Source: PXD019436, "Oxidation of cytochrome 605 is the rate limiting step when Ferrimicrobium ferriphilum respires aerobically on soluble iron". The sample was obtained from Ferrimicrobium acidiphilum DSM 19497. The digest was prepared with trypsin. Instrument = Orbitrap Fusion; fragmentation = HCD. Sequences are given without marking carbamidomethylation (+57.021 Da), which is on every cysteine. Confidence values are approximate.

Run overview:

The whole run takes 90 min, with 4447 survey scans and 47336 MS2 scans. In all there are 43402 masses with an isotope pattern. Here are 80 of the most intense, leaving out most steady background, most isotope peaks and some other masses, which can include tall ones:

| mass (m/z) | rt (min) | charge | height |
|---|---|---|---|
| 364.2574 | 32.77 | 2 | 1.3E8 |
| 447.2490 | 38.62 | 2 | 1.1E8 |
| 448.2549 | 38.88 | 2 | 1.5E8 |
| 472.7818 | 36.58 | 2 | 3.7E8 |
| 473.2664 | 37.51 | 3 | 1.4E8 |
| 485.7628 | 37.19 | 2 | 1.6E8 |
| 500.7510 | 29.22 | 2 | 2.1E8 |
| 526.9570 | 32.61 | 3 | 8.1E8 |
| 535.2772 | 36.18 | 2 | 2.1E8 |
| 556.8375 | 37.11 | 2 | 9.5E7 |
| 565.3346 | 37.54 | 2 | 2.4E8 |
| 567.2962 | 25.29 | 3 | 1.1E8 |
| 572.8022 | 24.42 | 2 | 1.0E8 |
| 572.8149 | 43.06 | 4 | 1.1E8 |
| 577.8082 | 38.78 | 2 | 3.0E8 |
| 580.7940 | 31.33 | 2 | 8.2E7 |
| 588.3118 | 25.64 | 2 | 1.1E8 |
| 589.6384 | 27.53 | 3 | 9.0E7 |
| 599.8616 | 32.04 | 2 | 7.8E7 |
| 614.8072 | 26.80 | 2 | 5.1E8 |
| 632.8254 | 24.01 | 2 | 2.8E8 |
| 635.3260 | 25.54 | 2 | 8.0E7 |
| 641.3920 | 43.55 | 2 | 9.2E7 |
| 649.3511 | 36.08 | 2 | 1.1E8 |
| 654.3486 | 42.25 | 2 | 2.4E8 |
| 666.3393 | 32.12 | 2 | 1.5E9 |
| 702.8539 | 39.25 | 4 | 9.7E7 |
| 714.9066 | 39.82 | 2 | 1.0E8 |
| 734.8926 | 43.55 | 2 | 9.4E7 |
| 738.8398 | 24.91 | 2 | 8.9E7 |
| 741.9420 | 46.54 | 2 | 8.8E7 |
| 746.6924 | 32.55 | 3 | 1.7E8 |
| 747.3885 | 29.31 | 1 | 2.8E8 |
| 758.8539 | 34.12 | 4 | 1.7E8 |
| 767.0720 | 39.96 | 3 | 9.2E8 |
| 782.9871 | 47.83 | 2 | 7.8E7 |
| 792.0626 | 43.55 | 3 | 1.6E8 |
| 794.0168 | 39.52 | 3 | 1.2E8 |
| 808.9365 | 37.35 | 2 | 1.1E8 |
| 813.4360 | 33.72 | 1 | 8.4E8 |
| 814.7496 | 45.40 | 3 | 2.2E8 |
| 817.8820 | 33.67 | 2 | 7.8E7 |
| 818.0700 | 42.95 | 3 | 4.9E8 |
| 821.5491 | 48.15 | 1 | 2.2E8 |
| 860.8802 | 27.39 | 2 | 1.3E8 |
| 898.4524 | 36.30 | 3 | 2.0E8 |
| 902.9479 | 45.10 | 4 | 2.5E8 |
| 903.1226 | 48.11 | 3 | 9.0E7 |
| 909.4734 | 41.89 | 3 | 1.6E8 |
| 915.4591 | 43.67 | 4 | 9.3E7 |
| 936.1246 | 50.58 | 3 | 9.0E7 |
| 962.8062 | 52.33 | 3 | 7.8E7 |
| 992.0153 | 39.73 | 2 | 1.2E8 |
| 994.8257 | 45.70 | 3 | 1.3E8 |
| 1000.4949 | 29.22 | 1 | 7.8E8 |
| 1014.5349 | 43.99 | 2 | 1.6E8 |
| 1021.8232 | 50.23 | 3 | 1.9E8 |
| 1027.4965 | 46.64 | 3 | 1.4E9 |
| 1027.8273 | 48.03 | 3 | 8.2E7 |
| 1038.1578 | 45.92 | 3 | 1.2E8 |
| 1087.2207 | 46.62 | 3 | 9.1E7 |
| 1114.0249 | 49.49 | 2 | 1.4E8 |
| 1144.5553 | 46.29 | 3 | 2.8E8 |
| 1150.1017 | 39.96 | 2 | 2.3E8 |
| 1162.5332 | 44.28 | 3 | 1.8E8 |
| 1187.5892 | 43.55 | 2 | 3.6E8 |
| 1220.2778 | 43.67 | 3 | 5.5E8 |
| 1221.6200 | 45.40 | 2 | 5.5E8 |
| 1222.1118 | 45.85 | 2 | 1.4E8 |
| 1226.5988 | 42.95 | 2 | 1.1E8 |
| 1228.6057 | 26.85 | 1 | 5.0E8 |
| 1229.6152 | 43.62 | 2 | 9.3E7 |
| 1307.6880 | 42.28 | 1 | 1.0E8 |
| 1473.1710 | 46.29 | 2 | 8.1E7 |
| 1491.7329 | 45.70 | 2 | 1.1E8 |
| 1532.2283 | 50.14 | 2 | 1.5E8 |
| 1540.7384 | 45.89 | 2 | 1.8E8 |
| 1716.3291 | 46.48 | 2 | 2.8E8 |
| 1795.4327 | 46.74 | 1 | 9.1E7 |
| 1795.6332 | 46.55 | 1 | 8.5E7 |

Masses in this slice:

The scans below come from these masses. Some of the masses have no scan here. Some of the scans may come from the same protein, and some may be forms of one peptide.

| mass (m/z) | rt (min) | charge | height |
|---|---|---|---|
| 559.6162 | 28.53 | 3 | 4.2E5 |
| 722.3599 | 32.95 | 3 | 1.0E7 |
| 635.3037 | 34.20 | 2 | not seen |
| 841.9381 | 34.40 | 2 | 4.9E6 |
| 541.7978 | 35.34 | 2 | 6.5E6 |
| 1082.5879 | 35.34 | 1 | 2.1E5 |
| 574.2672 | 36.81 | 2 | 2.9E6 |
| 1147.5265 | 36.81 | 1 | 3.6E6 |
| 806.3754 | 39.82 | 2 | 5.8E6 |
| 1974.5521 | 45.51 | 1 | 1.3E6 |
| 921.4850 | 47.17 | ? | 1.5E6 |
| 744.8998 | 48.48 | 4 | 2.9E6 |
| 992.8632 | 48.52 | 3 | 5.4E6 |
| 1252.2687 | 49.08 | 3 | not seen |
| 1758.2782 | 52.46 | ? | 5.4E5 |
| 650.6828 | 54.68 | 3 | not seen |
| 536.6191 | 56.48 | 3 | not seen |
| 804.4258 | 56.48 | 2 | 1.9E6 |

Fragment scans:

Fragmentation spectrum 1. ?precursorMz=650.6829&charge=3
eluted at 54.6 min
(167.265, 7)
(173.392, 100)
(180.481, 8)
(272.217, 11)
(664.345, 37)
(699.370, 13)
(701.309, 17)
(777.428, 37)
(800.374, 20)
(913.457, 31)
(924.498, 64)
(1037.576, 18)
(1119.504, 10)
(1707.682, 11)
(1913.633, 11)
Candidate sequences: {"DVKDQDVLLFIDNIFR": 0.90}
From: ATP synthase subunit beta (atpD1, A0A0D8FYN2)
Fragment annotation:
664.345,y5
777.428,y6
924.498,y7
1037.576,y8
701.309,b6
800.374,b7
913.457,b8

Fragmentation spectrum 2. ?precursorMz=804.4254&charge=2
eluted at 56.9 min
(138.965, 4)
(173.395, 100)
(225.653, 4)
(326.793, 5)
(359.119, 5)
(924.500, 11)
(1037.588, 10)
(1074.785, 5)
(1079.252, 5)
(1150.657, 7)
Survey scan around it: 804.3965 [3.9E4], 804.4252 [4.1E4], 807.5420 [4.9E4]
Relative to scan 1, this peptide measures about 342.19 Da lighter. Shared peaks include that scan's y7 and y8. Moved by the same mass: that scan's b6 to 359.119 (b3 here).
Candidate sequences: {"DQDVLLFIDNIFR": 0.90}
From: ATP synthase subunit beta (atpD1, A0A0D8FYN2)
Fragment annotation:
924.500,y7
1037.588,y8
1150.657,y9
359.119,b3

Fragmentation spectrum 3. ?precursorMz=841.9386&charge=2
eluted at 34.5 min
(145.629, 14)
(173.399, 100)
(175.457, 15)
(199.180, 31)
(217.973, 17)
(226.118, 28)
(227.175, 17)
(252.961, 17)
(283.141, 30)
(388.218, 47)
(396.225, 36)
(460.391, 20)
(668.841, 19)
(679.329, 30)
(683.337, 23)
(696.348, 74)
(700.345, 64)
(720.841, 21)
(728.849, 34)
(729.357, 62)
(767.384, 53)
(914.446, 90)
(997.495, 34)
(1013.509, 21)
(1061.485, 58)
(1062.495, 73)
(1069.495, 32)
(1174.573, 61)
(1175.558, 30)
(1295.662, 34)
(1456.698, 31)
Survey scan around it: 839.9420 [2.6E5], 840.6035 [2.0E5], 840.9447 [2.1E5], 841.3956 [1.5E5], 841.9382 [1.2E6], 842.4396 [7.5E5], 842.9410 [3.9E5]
Candidate sequences: not identified

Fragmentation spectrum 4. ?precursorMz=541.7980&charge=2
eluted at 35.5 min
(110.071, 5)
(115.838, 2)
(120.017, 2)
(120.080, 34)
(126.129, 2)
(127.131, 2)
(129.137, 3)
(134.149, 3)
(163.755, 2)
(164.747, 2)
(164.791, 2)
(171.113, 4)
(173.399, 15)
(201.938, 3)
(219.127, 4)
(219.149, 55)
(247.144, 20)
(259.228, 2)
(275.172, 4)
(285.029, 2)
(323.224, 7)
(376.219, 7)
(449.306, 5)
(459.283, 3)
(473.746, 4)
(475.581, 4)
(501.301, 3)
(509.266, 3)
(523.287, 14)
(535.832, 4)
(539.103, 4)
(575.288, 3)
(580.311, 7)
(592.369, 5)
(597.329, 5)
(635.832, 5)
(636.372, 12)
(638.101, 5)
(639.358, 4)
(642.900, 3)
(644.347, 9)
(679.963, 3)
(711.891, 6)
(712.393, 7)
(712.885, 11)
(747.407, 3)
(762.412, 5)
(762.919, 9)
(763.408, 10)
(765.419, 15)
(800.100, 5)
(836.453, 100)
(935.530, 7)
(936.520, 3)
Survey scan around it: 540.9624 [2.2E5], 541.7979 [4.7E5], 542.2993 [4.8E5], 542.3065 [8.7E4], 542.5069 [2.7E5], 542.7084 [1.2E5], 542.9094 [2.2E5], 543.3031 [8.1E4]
Candidate sequences: {"FVAEIFTGAK": 0.99}
From: ATP synthase subunit beta (atpD1, A0A0D8FYN2)
Fragment annotation:
275.172,y3
376.219,y4
523.287,y5
636.372,y6
765.419,y7
836.453,y8
935.530,y9
247.144,b2
747.407,y7-H2O
219.149,a2
171.113,internal VA
120.080,immonium F

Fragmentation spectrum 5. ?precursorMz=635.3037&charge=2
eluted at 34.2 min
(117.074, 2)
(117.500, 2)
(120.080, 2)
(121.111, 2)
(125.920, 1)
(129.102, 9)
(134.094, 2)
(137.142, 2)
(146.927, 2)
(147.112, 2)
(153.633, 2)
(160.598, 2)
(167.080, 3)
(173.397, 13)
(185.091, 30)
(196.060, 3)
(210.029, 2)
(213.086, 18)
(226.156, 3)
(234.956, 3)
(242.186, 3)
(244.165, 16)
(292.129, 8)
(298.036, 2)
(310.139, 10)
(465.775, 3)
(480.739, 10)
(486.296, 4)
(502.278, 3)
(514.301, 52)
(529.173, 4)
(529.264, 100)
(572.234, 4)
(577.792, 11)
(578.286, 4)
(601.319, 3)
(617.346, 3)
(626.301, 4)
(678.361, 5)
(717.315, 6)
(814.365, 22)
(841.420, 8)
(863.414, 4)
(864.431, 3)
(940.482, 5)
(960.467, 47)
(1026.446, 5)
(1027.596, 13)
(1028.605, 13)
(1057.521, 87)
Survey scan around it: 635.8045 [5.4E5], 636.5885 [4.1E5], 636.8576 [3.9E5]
Candidate sequences: {"DPPPFDDLEPK": 0.99}
From: ATP synthase subunit beta (atpD1, A0A0D8FYN2)
Fragment annotation:
147.112,y1
244.165,y2
486.296,y4
601.319,y5
863.414,y7
960.467,y8
480.739,y8²⁺
1057.521,y9
529.264,y9²⁺
577.792,y10²⁺
213.086,b2
310.139,b3
1026.446,b9
129.102,y1-H2O
226.156,y2-H2O
292.129,b3-H2O
185.091,a2
626.301,parent-H2O²⁺
572.234,internal PPFDD
120.080,immonium F

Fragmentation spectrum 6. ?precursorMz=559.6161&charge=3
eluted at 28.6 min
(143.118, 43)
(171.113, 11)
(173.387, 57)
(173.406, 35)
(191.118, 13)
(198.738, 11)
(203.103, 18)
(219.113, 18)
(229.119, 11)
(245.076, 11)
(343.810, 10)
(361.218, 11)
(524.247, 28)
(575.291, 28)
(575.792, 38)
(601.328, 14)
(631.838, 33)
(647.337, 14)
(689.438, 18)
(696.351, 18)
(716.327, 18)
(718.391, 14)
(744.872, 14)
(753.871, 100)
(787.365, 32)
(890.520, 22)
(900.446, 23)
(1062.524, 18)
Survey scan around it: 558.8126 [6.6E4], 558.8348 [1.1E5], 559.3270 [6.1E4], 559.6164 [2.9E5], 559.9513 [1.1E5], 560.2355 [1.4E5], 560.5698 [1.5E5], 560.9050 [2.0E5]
Candidate sequences: {"GLDELSEEDKVTVSR": 0.99}
From: ATP synthase subunit beta (atpD1, A0A0D8FYN2)
Fragment annotation:
361.218,y3
689.438,y6
1062.524,y9
575.291,y10²⁺
631.838,y11²⁺
696.351,y12²⁺
753.871,y13²⁺
171.113,b2
744.872,y13-H2O²⁺
143.118,a2
229.119,internal LD
245.076,internal DE
575.792,y10²⁺ isotope

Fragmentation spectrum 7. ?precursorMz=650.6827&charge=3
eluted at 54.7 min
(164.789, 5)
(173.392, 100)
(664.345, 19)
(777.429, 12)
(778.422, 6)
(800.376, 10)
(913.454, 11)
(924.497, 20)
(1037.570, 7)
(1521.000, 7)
The same precursor as scan 1 and at about the same time. Recurring here: scan 1's b7, b8, y5, y6, y7 and y8.
Candidate sequences: {"DVKDQDVLLFIDNIFR": 0.90}
From: ATP synthase subunit beta (atpD1, A0A0D8FYN2)
Fragment annotation:
664.345,y5
777.429,y6
924.497,y7
1037.570,y8
800.376,b7
913.454,b8

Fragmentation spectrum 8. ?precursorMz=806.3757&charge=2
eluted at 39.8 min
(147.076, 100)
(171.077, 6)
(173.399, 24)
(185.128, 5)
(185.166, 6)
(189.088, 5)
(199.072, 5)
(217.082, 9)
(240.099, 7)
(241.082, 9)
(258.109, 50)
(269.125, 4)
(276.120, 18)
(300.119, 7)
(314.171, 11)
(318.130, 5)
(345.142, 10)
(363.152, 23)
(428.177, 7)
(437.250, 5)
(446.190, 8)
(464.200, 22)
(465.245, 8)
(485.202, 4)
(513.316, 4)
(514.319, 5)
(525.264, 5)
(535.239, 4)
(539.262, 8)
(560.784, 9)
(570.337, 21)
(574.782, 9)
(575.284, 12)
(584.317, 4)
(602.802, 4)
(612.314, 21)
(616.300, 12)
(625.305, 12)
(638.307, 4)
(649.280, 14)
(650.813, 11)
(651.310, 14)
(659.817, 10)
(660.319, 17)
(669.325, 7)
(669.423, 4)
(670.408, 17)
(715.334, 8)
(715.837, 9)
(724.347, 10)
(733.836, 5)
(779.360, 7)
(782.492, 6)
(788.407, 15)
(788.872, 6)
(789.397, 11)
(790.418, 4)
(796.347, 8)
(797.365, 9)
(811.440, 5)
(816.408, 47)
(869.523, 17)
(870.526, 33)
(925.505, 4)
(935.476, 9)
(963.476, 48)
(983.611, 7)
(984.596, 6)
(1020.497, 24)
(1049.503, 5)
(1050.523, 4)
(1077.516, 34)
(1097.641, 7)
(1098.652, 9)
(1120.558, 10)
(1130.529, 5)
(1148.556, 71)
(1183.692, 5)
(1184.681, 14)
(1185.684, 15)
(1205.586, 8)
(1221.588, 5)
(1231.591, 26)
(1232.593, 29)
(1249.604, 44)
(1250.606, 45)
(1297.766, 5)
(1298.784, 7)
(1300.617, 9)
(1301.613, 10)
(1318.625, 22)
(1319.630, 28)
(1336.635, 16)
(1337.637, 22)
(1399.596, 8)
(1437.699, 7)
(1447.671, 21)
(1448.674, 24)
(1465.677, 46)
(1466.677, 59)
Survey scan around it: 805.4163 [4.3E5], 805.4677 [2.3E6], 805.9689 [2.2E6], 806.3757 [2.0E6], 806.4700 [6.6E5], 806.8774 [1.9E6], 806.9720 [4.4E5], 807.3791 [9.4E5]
Candidate sequences: {"VLDHFGFFGGATSEQ": 0.99}
From: Uncharacterized protein (FEAC_06070, A0A0D8FWZ2)
Fragment annotation:
147.076,y1
276.120,y2
363.152,y3
464.200,y4
535.239,y5
649.280,y7
796.347,y8
1399.596,y13
465.245,b4
612.314,b5
816.408,b7
963.476,b8
1020.497,b9
1077.516,b10
539.262,b10²⁺
1148.556,b11
574.782,b11²⁺
1249.604,b12
625.305,b12²⁺
1336.635,b13
1465.677,b14
258.109,y2-H2O
345.142,y3-H2O
446.190,y4-H2O
1231.591,b12-H2O
616.300,b12-H2O²⁺
1318.625,b13-H2O
659.817,b13-H2O²⁺
1447.671,b14-H2O
185.166,a2
437.250,a4
584.317,a5
788.407,a7
935.476,a8
1120.558,a11
797.365,parent-H2O²⁺
171.077,internal TS-H2O
189.088,internal TS
199.072,internal SE-H2O
217.082,internal SE
300.119,internal TSE-H2O
318.130,internal TSE
575.284,b11²⁺ isotope
1232.593,b12-H2O isotope
1250.606,b12 isotope
1319.630,b13-H2O isotope
1337.637,b13 isotope
1448.674,b14-H2O isotope
1466.677,b14 isotope

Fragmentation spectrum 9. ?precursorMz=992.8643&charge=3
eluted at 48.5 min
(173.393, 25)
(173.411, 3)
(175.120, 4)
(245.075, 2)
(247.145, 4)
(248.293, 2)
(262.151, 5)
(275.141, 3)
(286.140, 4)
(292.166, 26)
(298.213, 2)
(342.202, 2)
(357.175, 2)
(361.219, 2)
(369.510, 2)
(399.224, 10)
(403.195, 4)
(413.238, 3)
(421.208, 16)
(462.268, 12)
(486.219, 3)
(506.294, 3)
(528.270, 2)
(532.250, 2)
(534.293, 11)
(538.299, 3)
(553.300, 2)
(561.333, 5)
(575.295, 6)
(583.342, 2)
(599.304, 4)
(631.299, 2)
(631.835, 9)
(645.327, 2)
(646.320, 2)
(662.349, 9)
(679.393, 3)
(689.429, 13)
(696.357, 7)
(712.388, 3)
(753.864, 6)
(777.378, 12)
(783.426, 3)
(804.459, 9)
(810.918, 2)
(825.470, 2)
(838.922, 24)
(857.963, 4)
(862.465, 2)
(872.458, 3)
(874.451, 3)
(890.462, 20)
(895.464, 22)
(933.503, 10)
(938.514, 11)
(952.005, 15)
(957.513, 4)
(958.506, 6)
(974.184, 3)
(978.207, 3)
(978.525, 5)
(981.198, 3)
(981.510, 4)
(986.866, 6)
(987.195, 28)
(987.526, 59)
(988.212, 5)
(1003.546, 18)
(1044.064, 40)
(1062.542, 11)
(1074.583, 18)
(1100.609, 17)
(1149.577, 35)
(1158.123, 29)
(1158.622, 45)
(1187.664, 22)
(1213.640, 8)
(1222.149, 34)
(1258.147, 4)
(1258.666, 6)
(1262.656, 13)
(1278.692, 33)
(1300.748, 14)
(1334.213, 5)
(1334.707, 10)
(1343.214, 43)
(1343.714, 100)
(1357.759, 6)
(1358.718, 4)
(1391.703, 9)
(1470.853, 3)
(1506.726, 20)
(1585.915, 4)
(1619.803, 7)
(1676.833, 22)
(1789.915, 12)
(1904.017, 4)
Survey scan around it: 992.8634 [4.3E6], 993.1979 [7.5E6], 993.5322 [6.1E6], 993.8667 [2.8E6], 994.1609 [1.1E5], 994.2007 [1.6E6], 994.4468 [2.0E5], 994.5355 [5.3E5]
Against scan 6, the neutral mass is about 1299.74 Da heavier. The peaks in common include scan 6's y3, y6, y9, y10²⁺, y11²⁺, y12²⁺ and y13²⁺. Moved by the same mass: that scan's b2 to 1470.853 (b13 here).
Candidate sequences: {"YKELQDIIAILGLDELSEEDKVTVSR": 0.99}
From: ATP synthase subunit beta (atpD1, A0A0D8FYN2)
Fragment annotation:
175.120,y1
262.151,y2
361.219,y3
462.268,y4
561.333,y5
689.429,y6
804.459,y7
933.503,y8
1062.542,y9
1149.577,y10
575.295,y10²⁺
1262.656,y11
631.835,y11²⁺
1391.703,y12
696.357,y12²⁺
1506.726,y13
753.864,y13²⁺
1619.803,y14
1676.833,y15
838.922,y15²⁺
1789.915,y16
895.464,y16²⁺
952.005,y17²⁺
987.526,y18²⁺
1044.064,y19²⁺
1100.609,y20²⁺
1158.123,y21²⁺
1222.149,y22²⁺
1278.692,y23²⁺
1343.214,y24²⁺
938.514,y25³⁺
292.166,b2
421.208,b3
534.293,b4
662.349,b5
777.378,b6
890.462,b7
1003.546,b8
1074.583,b9
1187.664,b10
1300.748,b11
1357.759,b12
679.393,b12²⁺
1470.853,b13
857.963,b15²⁺
1258.147,b22²⁺
978.525,y18-H2O²⁺
1213.640,y22-NH3²⁺
1334.213,y24-H2O²⁺
1334.707,y24-NH3²⁺
275.141,b2-NH3
403.195,b3-H2O
645.327,b5-NH3
872.458,b7-H2O
506.294,a4
862.465,a7
986.866,parent-H2O³⁺
987.195,parent-NH3³⁺
245.075,internal DE
286.140,internal GLD
298.213,internal IIA
342.202,internal DII
357.175,internal LQD
399.224,internal LGLD
413.238,internal DIIA
486.219,internal ELQD
1158.622,y21²⁺ isotope
1343.714,y24²⁺ isotope

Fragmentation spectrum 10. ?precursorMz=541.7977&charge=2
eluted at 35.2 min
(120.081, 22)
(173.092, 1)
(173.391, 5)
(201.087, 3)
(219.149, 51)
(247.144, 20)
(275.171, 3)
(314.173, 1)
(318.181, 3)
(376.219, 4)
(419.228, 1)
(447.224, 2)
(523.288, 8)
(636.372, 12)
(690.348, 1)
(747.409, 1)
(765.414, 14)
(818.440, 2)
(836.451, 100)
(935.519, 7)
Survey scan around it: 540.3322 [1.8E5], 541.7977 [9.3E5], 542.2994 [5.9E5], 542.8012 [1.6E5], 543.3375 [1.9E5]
Same precursor as scan 4 and at about the same time. Recurring here: scan 4's b2, y3, y4, y5, y6, y7, y8 and y9.
Candidate sequences: {"FVAEIFTGAK": 0.99}
From: ATP synthase subunit beta (atpD1, A0A0D8FYN2)
Fragment annotation:
275.171,y3
376.219,y4
523.288,y5
636.372,y6
765.414,y7
836.451,y8
935.519,y9
247.144,b2
318.181,b3
447.224,b4
747.409,y7-H2O
818.440,y8-H2O
219.149,a2
419.228,a4
173.092,internal AE-CO
201.087,internal AE
314.173,internal AEI
120.081,immonium F

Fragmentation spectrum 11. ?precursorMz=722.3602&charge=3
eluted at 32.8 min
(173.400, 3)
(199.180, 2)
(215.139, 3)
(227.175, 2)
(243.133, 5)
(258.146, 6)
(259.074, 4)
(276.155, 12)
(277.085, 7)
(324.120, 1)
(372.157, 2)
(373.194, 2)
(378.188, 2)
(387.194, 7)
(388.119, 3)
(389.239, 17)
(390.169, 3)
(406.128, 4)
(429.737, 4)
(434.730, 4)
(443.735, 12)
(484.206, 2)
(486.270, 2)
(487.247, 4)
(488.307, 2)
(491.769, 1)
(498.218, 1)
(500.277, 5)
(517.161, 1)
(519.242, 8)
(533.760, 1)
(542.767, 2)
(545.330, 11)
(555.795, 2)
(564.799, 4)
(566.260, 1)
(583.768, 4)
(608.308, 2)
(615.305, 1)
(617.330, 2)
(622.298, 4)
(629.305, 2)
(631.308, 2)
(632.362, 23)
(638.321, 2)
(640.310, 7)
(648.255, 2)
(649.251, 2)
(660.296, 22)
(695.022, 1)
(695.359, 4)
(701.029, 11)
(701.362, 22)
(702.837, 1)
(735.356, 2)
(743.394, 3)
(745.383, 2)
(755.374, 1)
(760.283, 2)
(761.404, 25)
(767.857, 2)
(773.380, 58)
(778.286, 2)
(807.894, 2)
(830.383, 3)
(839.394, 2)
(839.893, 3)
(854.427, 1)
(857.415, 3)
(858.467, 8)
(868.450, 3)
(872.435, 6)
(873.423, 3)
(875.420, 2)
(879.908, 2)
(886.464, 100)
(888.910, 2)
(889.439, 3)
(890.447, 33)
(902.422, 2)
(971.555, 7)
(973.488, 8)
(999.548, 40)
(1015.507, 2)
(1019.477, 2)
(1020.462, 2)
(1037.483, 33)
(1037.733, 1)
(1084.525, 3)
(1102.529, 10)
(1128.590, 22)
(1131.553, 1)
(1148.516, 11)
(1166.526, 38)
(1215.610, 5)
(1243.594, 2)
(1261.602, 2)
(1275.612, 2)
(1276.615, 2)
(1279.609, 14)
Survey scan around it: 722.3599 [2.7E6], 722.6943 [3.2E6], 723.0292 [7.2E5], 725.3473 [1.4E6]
Candidate sequences: {"TREGTDLLLEM[Oxidation]EESGVIEK": 0.99}
From: ATP synthase subunit beta (atpD1, A0A0D8FYN2)
Fragment annotation:
276.155,y2
389.239,y3
488.307,y4
545.330,y5
632.362,y6
761.404,y7
890.447,y8
1037.483,y9
519.242,y9²⁺
1166.526,y10
583.768,y10²⁺
1279.609,y11
640.310,y11²⁺
660.296,b6
773.380,b7
886.464,b8
443.735,b8²⁺
999.548,b9
500.277,b9²⁺
1128.590,b10
564.799,b10²⁺
638.321,b11²⁺
702.837,b12²⁺
258.146,y2-H2O
743.394,y7-H2O
872.435,y8-H2O
873.423,y8-NH3
973.488,y9-CH4SO
1019.477,y9-H2O
1020.462,y9-NH3
487.247,y9-CH4SO²⁺
1102.529,y10-CH4SO
1148.516,y10-H2O
1215.610,y11-CH4SO
1261.602,y11-H2O
608.308,y11-CH4SO²⁺
631.308,y11-H2O²⁺
755.374,b7-H2O
378.188,b7-H2O²⁺
868.450,b8-H2O
434.730,b8-H2O²⁺
491.769,b9-NH3²⁺
555.795,b10-H2O²⁺
629.305,b11-H2O²⁺
830.383,b15-H2O²⁺
879.908,b16-H2O²⁺
745.383,a7
858.467,a8
971.555,a9
701.029,parent-CH4SO³⁺
199.180,internal LL-CO
215.139,internal LE-CO
227.175,internal LL
243.133,internal LE
259.074,internal EM[Oxidation]-H2O
277.085,internal EM[Oxidation]
372.157,internal LEM[Oxidation]-H2O
388.119,internal EM[Oxidation]E-H2O
390.169,internal LEM[Oxidation]
406.128,internal EM[Oxidation]E
701.362,parent-CH4SO³⁺ isotope

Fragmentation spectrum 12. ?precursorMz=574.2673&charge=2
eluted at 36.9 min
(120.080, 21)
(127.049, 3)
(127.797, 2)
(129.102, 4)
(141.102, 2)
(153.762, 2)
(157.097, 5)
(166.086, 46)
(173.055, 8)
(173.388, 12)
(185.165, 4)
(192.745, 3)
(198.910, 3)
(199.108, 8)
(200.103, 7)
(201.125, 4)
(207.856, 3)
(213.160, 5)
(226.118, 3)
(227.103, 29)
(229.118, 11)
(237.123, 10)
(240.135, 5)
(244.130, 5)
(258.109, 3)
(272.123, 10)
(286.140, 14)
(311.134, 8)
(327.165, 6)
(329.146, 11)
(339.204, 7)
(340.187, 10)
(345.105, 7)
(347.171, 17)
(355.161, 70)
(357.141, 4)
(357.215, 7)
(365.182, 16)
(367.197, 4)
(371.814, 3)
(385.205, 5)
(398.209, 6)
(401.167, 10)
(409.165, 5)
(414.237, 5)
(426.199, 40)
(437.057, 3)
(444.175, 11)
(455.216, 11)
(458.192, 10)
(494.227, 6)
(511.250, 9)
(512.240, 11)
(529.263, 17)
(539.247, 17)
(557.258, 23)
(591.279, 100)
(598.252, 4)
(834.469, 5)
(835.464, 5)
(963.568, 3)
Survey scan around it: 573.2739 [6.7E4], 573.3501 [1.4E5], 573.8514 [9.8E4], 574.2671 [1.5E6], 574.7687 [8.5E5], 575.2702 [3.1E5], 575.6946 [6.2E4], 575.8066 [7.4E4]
Candidate sequences: {"GDLDGVPEQAF": 0.99}
From: ATP synthase subunit beta (atpD1, A0A0D8FYN2)
Fragment annotation:
166.086,y1
237.123,y2
365.182,y3
494.227,y4
591.279,y5
173.055,b2
286.140,b3
401.167,b4
458.192,b5
557.258,b6
347.171,y3-H2O
539.247,b6-H2O
529.263,a6
272.123,internal DGV
311.134,internal EQA-H2O
329.146,internal EQA
355.161,internal PEQ
385.205,internal LDGV
426.199,internal PEQA
120.080,immonium F

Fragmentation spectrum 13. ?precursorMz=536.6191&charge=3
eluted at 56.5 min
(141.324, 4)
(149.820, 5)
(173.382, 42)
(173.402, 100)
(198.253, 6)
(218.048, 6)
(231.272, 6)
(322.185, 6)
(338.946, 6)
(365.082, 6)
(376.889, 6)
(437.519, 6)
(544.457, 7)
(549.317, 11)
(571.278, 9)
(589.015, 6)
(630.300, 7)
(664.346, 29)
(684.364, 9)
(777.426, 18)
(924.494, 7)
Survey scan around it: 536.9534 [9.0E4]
Relative to scan 7, the neutral mass is about 342.19 Da lighter. Recurring here: that scan's y5, y6 and y7.
Candidate sequences: {"DQDVLLFIDNIFR": 0.99}
From: ATP synthase subunit beta (atpD1, A0A0D8FYN2)
Fragment annotation:
322.185,y2
549.317,y4
664.346,y5
777.426,y6
924.494,y7
571.278,b5
684.364,b6

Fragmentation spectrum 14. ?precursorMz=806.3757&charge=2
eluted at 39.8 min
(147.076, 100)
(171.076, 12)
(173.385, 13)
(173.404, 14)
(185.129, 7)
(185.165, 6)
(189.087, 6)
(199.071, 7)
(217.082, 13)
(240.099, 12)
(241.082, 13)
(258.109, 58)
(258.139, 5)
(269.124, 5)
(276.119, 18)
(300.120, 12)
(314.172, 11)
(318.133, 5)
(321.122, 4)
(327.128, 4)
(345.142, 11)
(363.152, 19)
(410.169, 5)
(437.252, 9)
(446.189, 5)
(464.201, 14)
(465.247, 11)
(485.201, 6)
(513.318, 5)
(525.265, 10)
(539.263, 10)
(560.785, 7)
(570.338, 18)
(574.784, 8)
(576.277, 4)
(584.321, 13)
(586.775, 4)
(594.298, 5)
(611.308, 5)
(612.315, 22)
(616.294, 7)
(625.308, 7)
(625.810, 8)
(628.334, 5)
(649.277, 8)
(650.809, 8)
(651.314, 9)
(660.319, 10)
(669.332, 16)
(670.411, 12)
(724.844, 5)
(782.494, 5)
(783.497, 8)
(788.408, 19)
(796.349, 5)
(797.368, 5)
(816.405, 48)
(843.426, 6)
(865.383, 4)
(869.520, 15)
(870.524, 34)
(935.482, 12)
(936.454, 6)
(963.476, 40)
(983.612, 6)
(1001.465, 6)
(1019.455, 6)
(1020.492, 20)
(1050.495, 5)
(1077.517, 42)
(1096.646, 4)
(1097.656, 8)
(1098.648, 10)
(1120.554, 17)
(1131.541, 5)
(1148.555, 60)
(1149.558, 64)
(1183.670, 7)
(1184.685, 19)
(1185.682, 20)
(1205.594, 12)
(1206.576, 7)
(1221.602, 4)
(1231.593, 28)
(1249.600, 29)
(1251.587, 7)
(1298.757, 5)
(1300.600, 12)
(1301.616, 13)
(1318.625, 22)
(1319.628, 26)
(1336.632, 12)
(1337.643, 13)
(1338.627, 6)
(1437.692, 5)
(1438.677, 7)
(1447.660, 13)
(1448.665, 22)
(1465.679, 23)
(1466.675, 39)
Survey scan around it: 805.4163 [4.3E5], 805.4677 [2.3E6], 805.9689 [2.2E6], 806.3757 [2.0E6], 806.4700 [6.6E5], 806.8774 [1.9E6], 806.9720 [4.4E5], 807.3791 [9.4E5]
The same precursor as scan 8 and at about the same time. Shared peaks include that scan's b13, b14, y1, y2, y3, y4, y7 and y8.
Candidate sequences: {"VLDHFGFFGGATSEQ": 0.99}
From: Uncharacterized protein (FEAC_06070, A0A0D8FWZ2)
Fragment annotation:
147.076,y1
276.119,y2
363.152,y3
464.201,y4
649.277,y7
796.349,y8
465.247,b4
612.315,b5
669.332,b6
816.405,b7
963.476,b8
1020.492,b9
1077.517,b10
539.263,b10²⁺
1148.555,b11
574.784,b11²⁺
1249.600,b12
625.308,b12²⁺
1336.632,b13
1465.679,b14
258.109,y2-H2O
345.142,y3-H2O
446.189,y4-H2O
594.298,b5-H2O
1231.593,b12-H2O
616.294,b12-H2O²⁺
1318.625,b13-H2O
1447.660,b14-H2O
185.165,a2
437.252,a4
584.321,a5
788.408,a7
935.482,a8
1120.554,a11
1221.602,a12
1437.692,a14
797.368,parent-H2O²⁺
171.076,internal TS-H2O
189.087,internal TS
199.071,internal SE-H2O
217.082,internal SE
300.120,internal TSE-H2O
318.133,internal TSE
625.810,b12²⁺ isotope
1149.558,b11 isotope
1319.628,b13-H2O isotope
1337.643,b13 isotope
1448.665,b14-H2O isotope
1466.675,b14 isotope

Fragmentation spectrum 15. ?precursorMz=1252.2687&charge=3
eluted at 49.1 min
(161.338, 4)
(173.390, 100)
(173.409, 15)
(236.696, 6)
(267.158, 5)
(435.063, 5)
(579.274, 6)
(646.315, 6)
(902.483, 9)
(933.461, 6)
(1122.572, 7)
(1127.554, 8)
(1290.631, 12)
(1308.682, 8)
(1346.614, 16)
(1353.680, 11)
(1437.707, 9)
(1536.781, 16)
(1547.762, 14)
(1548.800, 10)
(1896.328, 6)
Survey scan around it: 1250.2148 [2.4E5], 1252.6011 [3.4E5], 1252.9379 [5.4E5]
Candidate sequences: no reliable match

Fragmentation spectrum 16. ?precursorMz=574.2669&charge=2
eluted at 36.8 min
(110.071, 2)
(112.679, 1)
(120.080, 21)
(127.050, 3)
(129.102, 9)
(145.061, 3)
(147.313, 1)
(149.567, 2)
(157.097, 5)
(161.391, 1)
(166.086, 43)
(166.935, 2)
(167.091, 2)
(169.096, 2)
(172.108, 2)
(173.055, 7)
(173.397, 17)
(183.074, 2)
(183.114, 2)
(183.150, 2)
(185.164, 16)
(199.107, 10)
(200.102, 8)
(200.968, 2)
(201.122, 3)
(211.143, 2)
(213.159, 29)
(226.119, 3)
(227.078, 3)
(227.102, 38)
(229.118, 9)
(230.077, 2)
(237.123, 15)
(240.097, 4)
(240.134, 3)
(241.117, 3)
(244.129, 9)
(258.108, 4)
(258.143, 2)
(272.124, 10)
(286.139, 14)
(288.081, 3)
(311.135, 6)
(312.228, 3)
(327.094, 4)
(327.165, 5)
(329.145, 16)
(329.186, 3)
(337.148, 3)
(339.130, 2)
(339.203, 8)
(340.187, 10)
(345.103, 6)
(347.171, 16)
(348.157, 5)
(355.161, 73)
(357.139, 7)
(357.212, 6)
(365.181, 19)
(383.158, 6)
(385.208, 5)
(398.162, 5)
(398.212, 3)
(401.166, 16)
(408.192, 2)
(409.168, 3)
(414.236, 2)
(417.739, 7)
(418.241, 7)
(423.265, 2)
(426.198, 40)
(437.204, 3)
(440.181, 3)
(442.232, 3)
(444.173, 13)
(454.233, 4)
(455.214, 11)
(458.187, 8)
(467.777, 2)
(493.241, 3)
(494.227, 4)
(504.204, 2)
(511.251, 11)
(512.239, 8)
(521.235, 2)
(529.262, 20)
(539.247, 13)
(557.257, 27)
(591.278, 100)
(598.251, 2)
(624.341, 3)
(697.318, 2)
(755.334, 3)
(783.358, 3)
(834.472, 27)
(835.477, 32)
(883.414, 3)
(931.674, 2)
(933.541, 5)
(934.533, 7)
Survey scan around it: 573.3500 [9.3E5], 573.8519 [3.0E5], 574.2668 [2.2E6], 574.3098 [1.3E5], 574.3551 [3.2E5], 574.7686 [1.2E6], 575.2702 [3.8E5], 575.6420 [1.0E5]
The same precursor as scan 12 and at about the same time. Shared peaks include scan 12's b4, b5, b6, y1, y2, y3, y4 and y5.
Candidate sequences: {"GDLDGVPEQAF": 0.99}
From: ATP synthase subunit beta (atpD1, A0A0D8FYN2)
Fragment annotation:
166.086,y1
237.123,y2
365.181,y3
494.227,y4
591.278,y5
173.055,b2
286.139,b3
401.166,b4
458.187,b5
557.257,b6
783.358,b8
347.171,y3-H2O
348.157,y3-NH3
383.158,b4-H2O
440.181,b5-H2O
539.247,b6-H2O
145.061,a2
258.143,a3
529.262,a6
272.124,internal DGV
311.135,internal EQA-H2O
329.145,internal EQA
337.148,internal PEQ-H2O
355.161,internal PEQ
385.208,internal LDGV
426.198,internal PEQA
454.233,internal VPEQ
120.080,immonium F
167.091,y1 isotope

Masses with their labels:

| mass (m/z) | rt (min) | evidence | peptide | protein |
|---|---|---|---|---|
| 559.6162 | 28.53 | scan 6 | GLDELSEEDKVTVSR | atpD1 |
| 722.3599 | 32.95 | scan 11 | TREGTDLLLEM[Oxidation]EESGVIEK | atpD1 |
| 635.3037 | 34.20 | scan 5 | DPPPFDDLEPK | atpD1 |
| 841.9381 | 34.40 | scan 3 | unknown | - |
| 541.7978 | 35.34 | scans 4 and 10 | FVAEIFTGAK | atpD1 |
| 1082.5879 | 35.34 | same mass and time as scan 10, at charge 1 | FVAEIFTGAK | atpD1 |
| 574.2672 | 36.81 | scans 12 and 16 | GDLDGVPEQAF | atpD1 |
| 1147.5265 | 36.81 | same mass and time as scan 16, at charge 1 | GDLDGVPEQAF | atpD1 |
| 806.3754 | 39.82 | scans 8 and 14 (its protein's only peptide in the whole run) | VLDHFGFFGGATSEQ | Uncharacterized protein (A0A0D8FWZ2) (rests on one peptide) |
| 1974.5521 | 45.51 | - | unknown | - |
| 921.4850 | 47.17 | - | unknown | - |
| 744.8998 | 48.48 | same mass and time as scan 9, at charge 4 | YKELQDIIAILGLDELSEEDKVTVSR | atpD1 |
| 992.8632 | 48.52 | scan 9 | YKELQDIIAILGLDELSEEDKVTVSR | atpD1 |
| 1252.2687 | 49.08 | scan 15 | unknown | - |
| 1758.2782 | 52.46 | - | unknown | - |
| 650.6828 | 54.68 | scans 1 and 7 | DVKDQDVLLFIDNIFR | atpD1 |
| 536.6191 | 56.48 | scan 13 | DQDVLLFIDNIFR | atpD1 |
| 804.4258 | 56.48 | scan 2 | DQDVLLFIDNIFR | atpD1 |

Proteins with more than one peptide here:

- Scans 1, 2, 4, 5, 6, 7, 9, 10, 11, 12, 13 and 16: 8 peptides of ATP synthase subunit beta (atpD1, A0A0D8FYN2). These scans cover residues 132-142, 203-221, 252-267, 388-413, 426-435 and 454-464 of its 482 residues.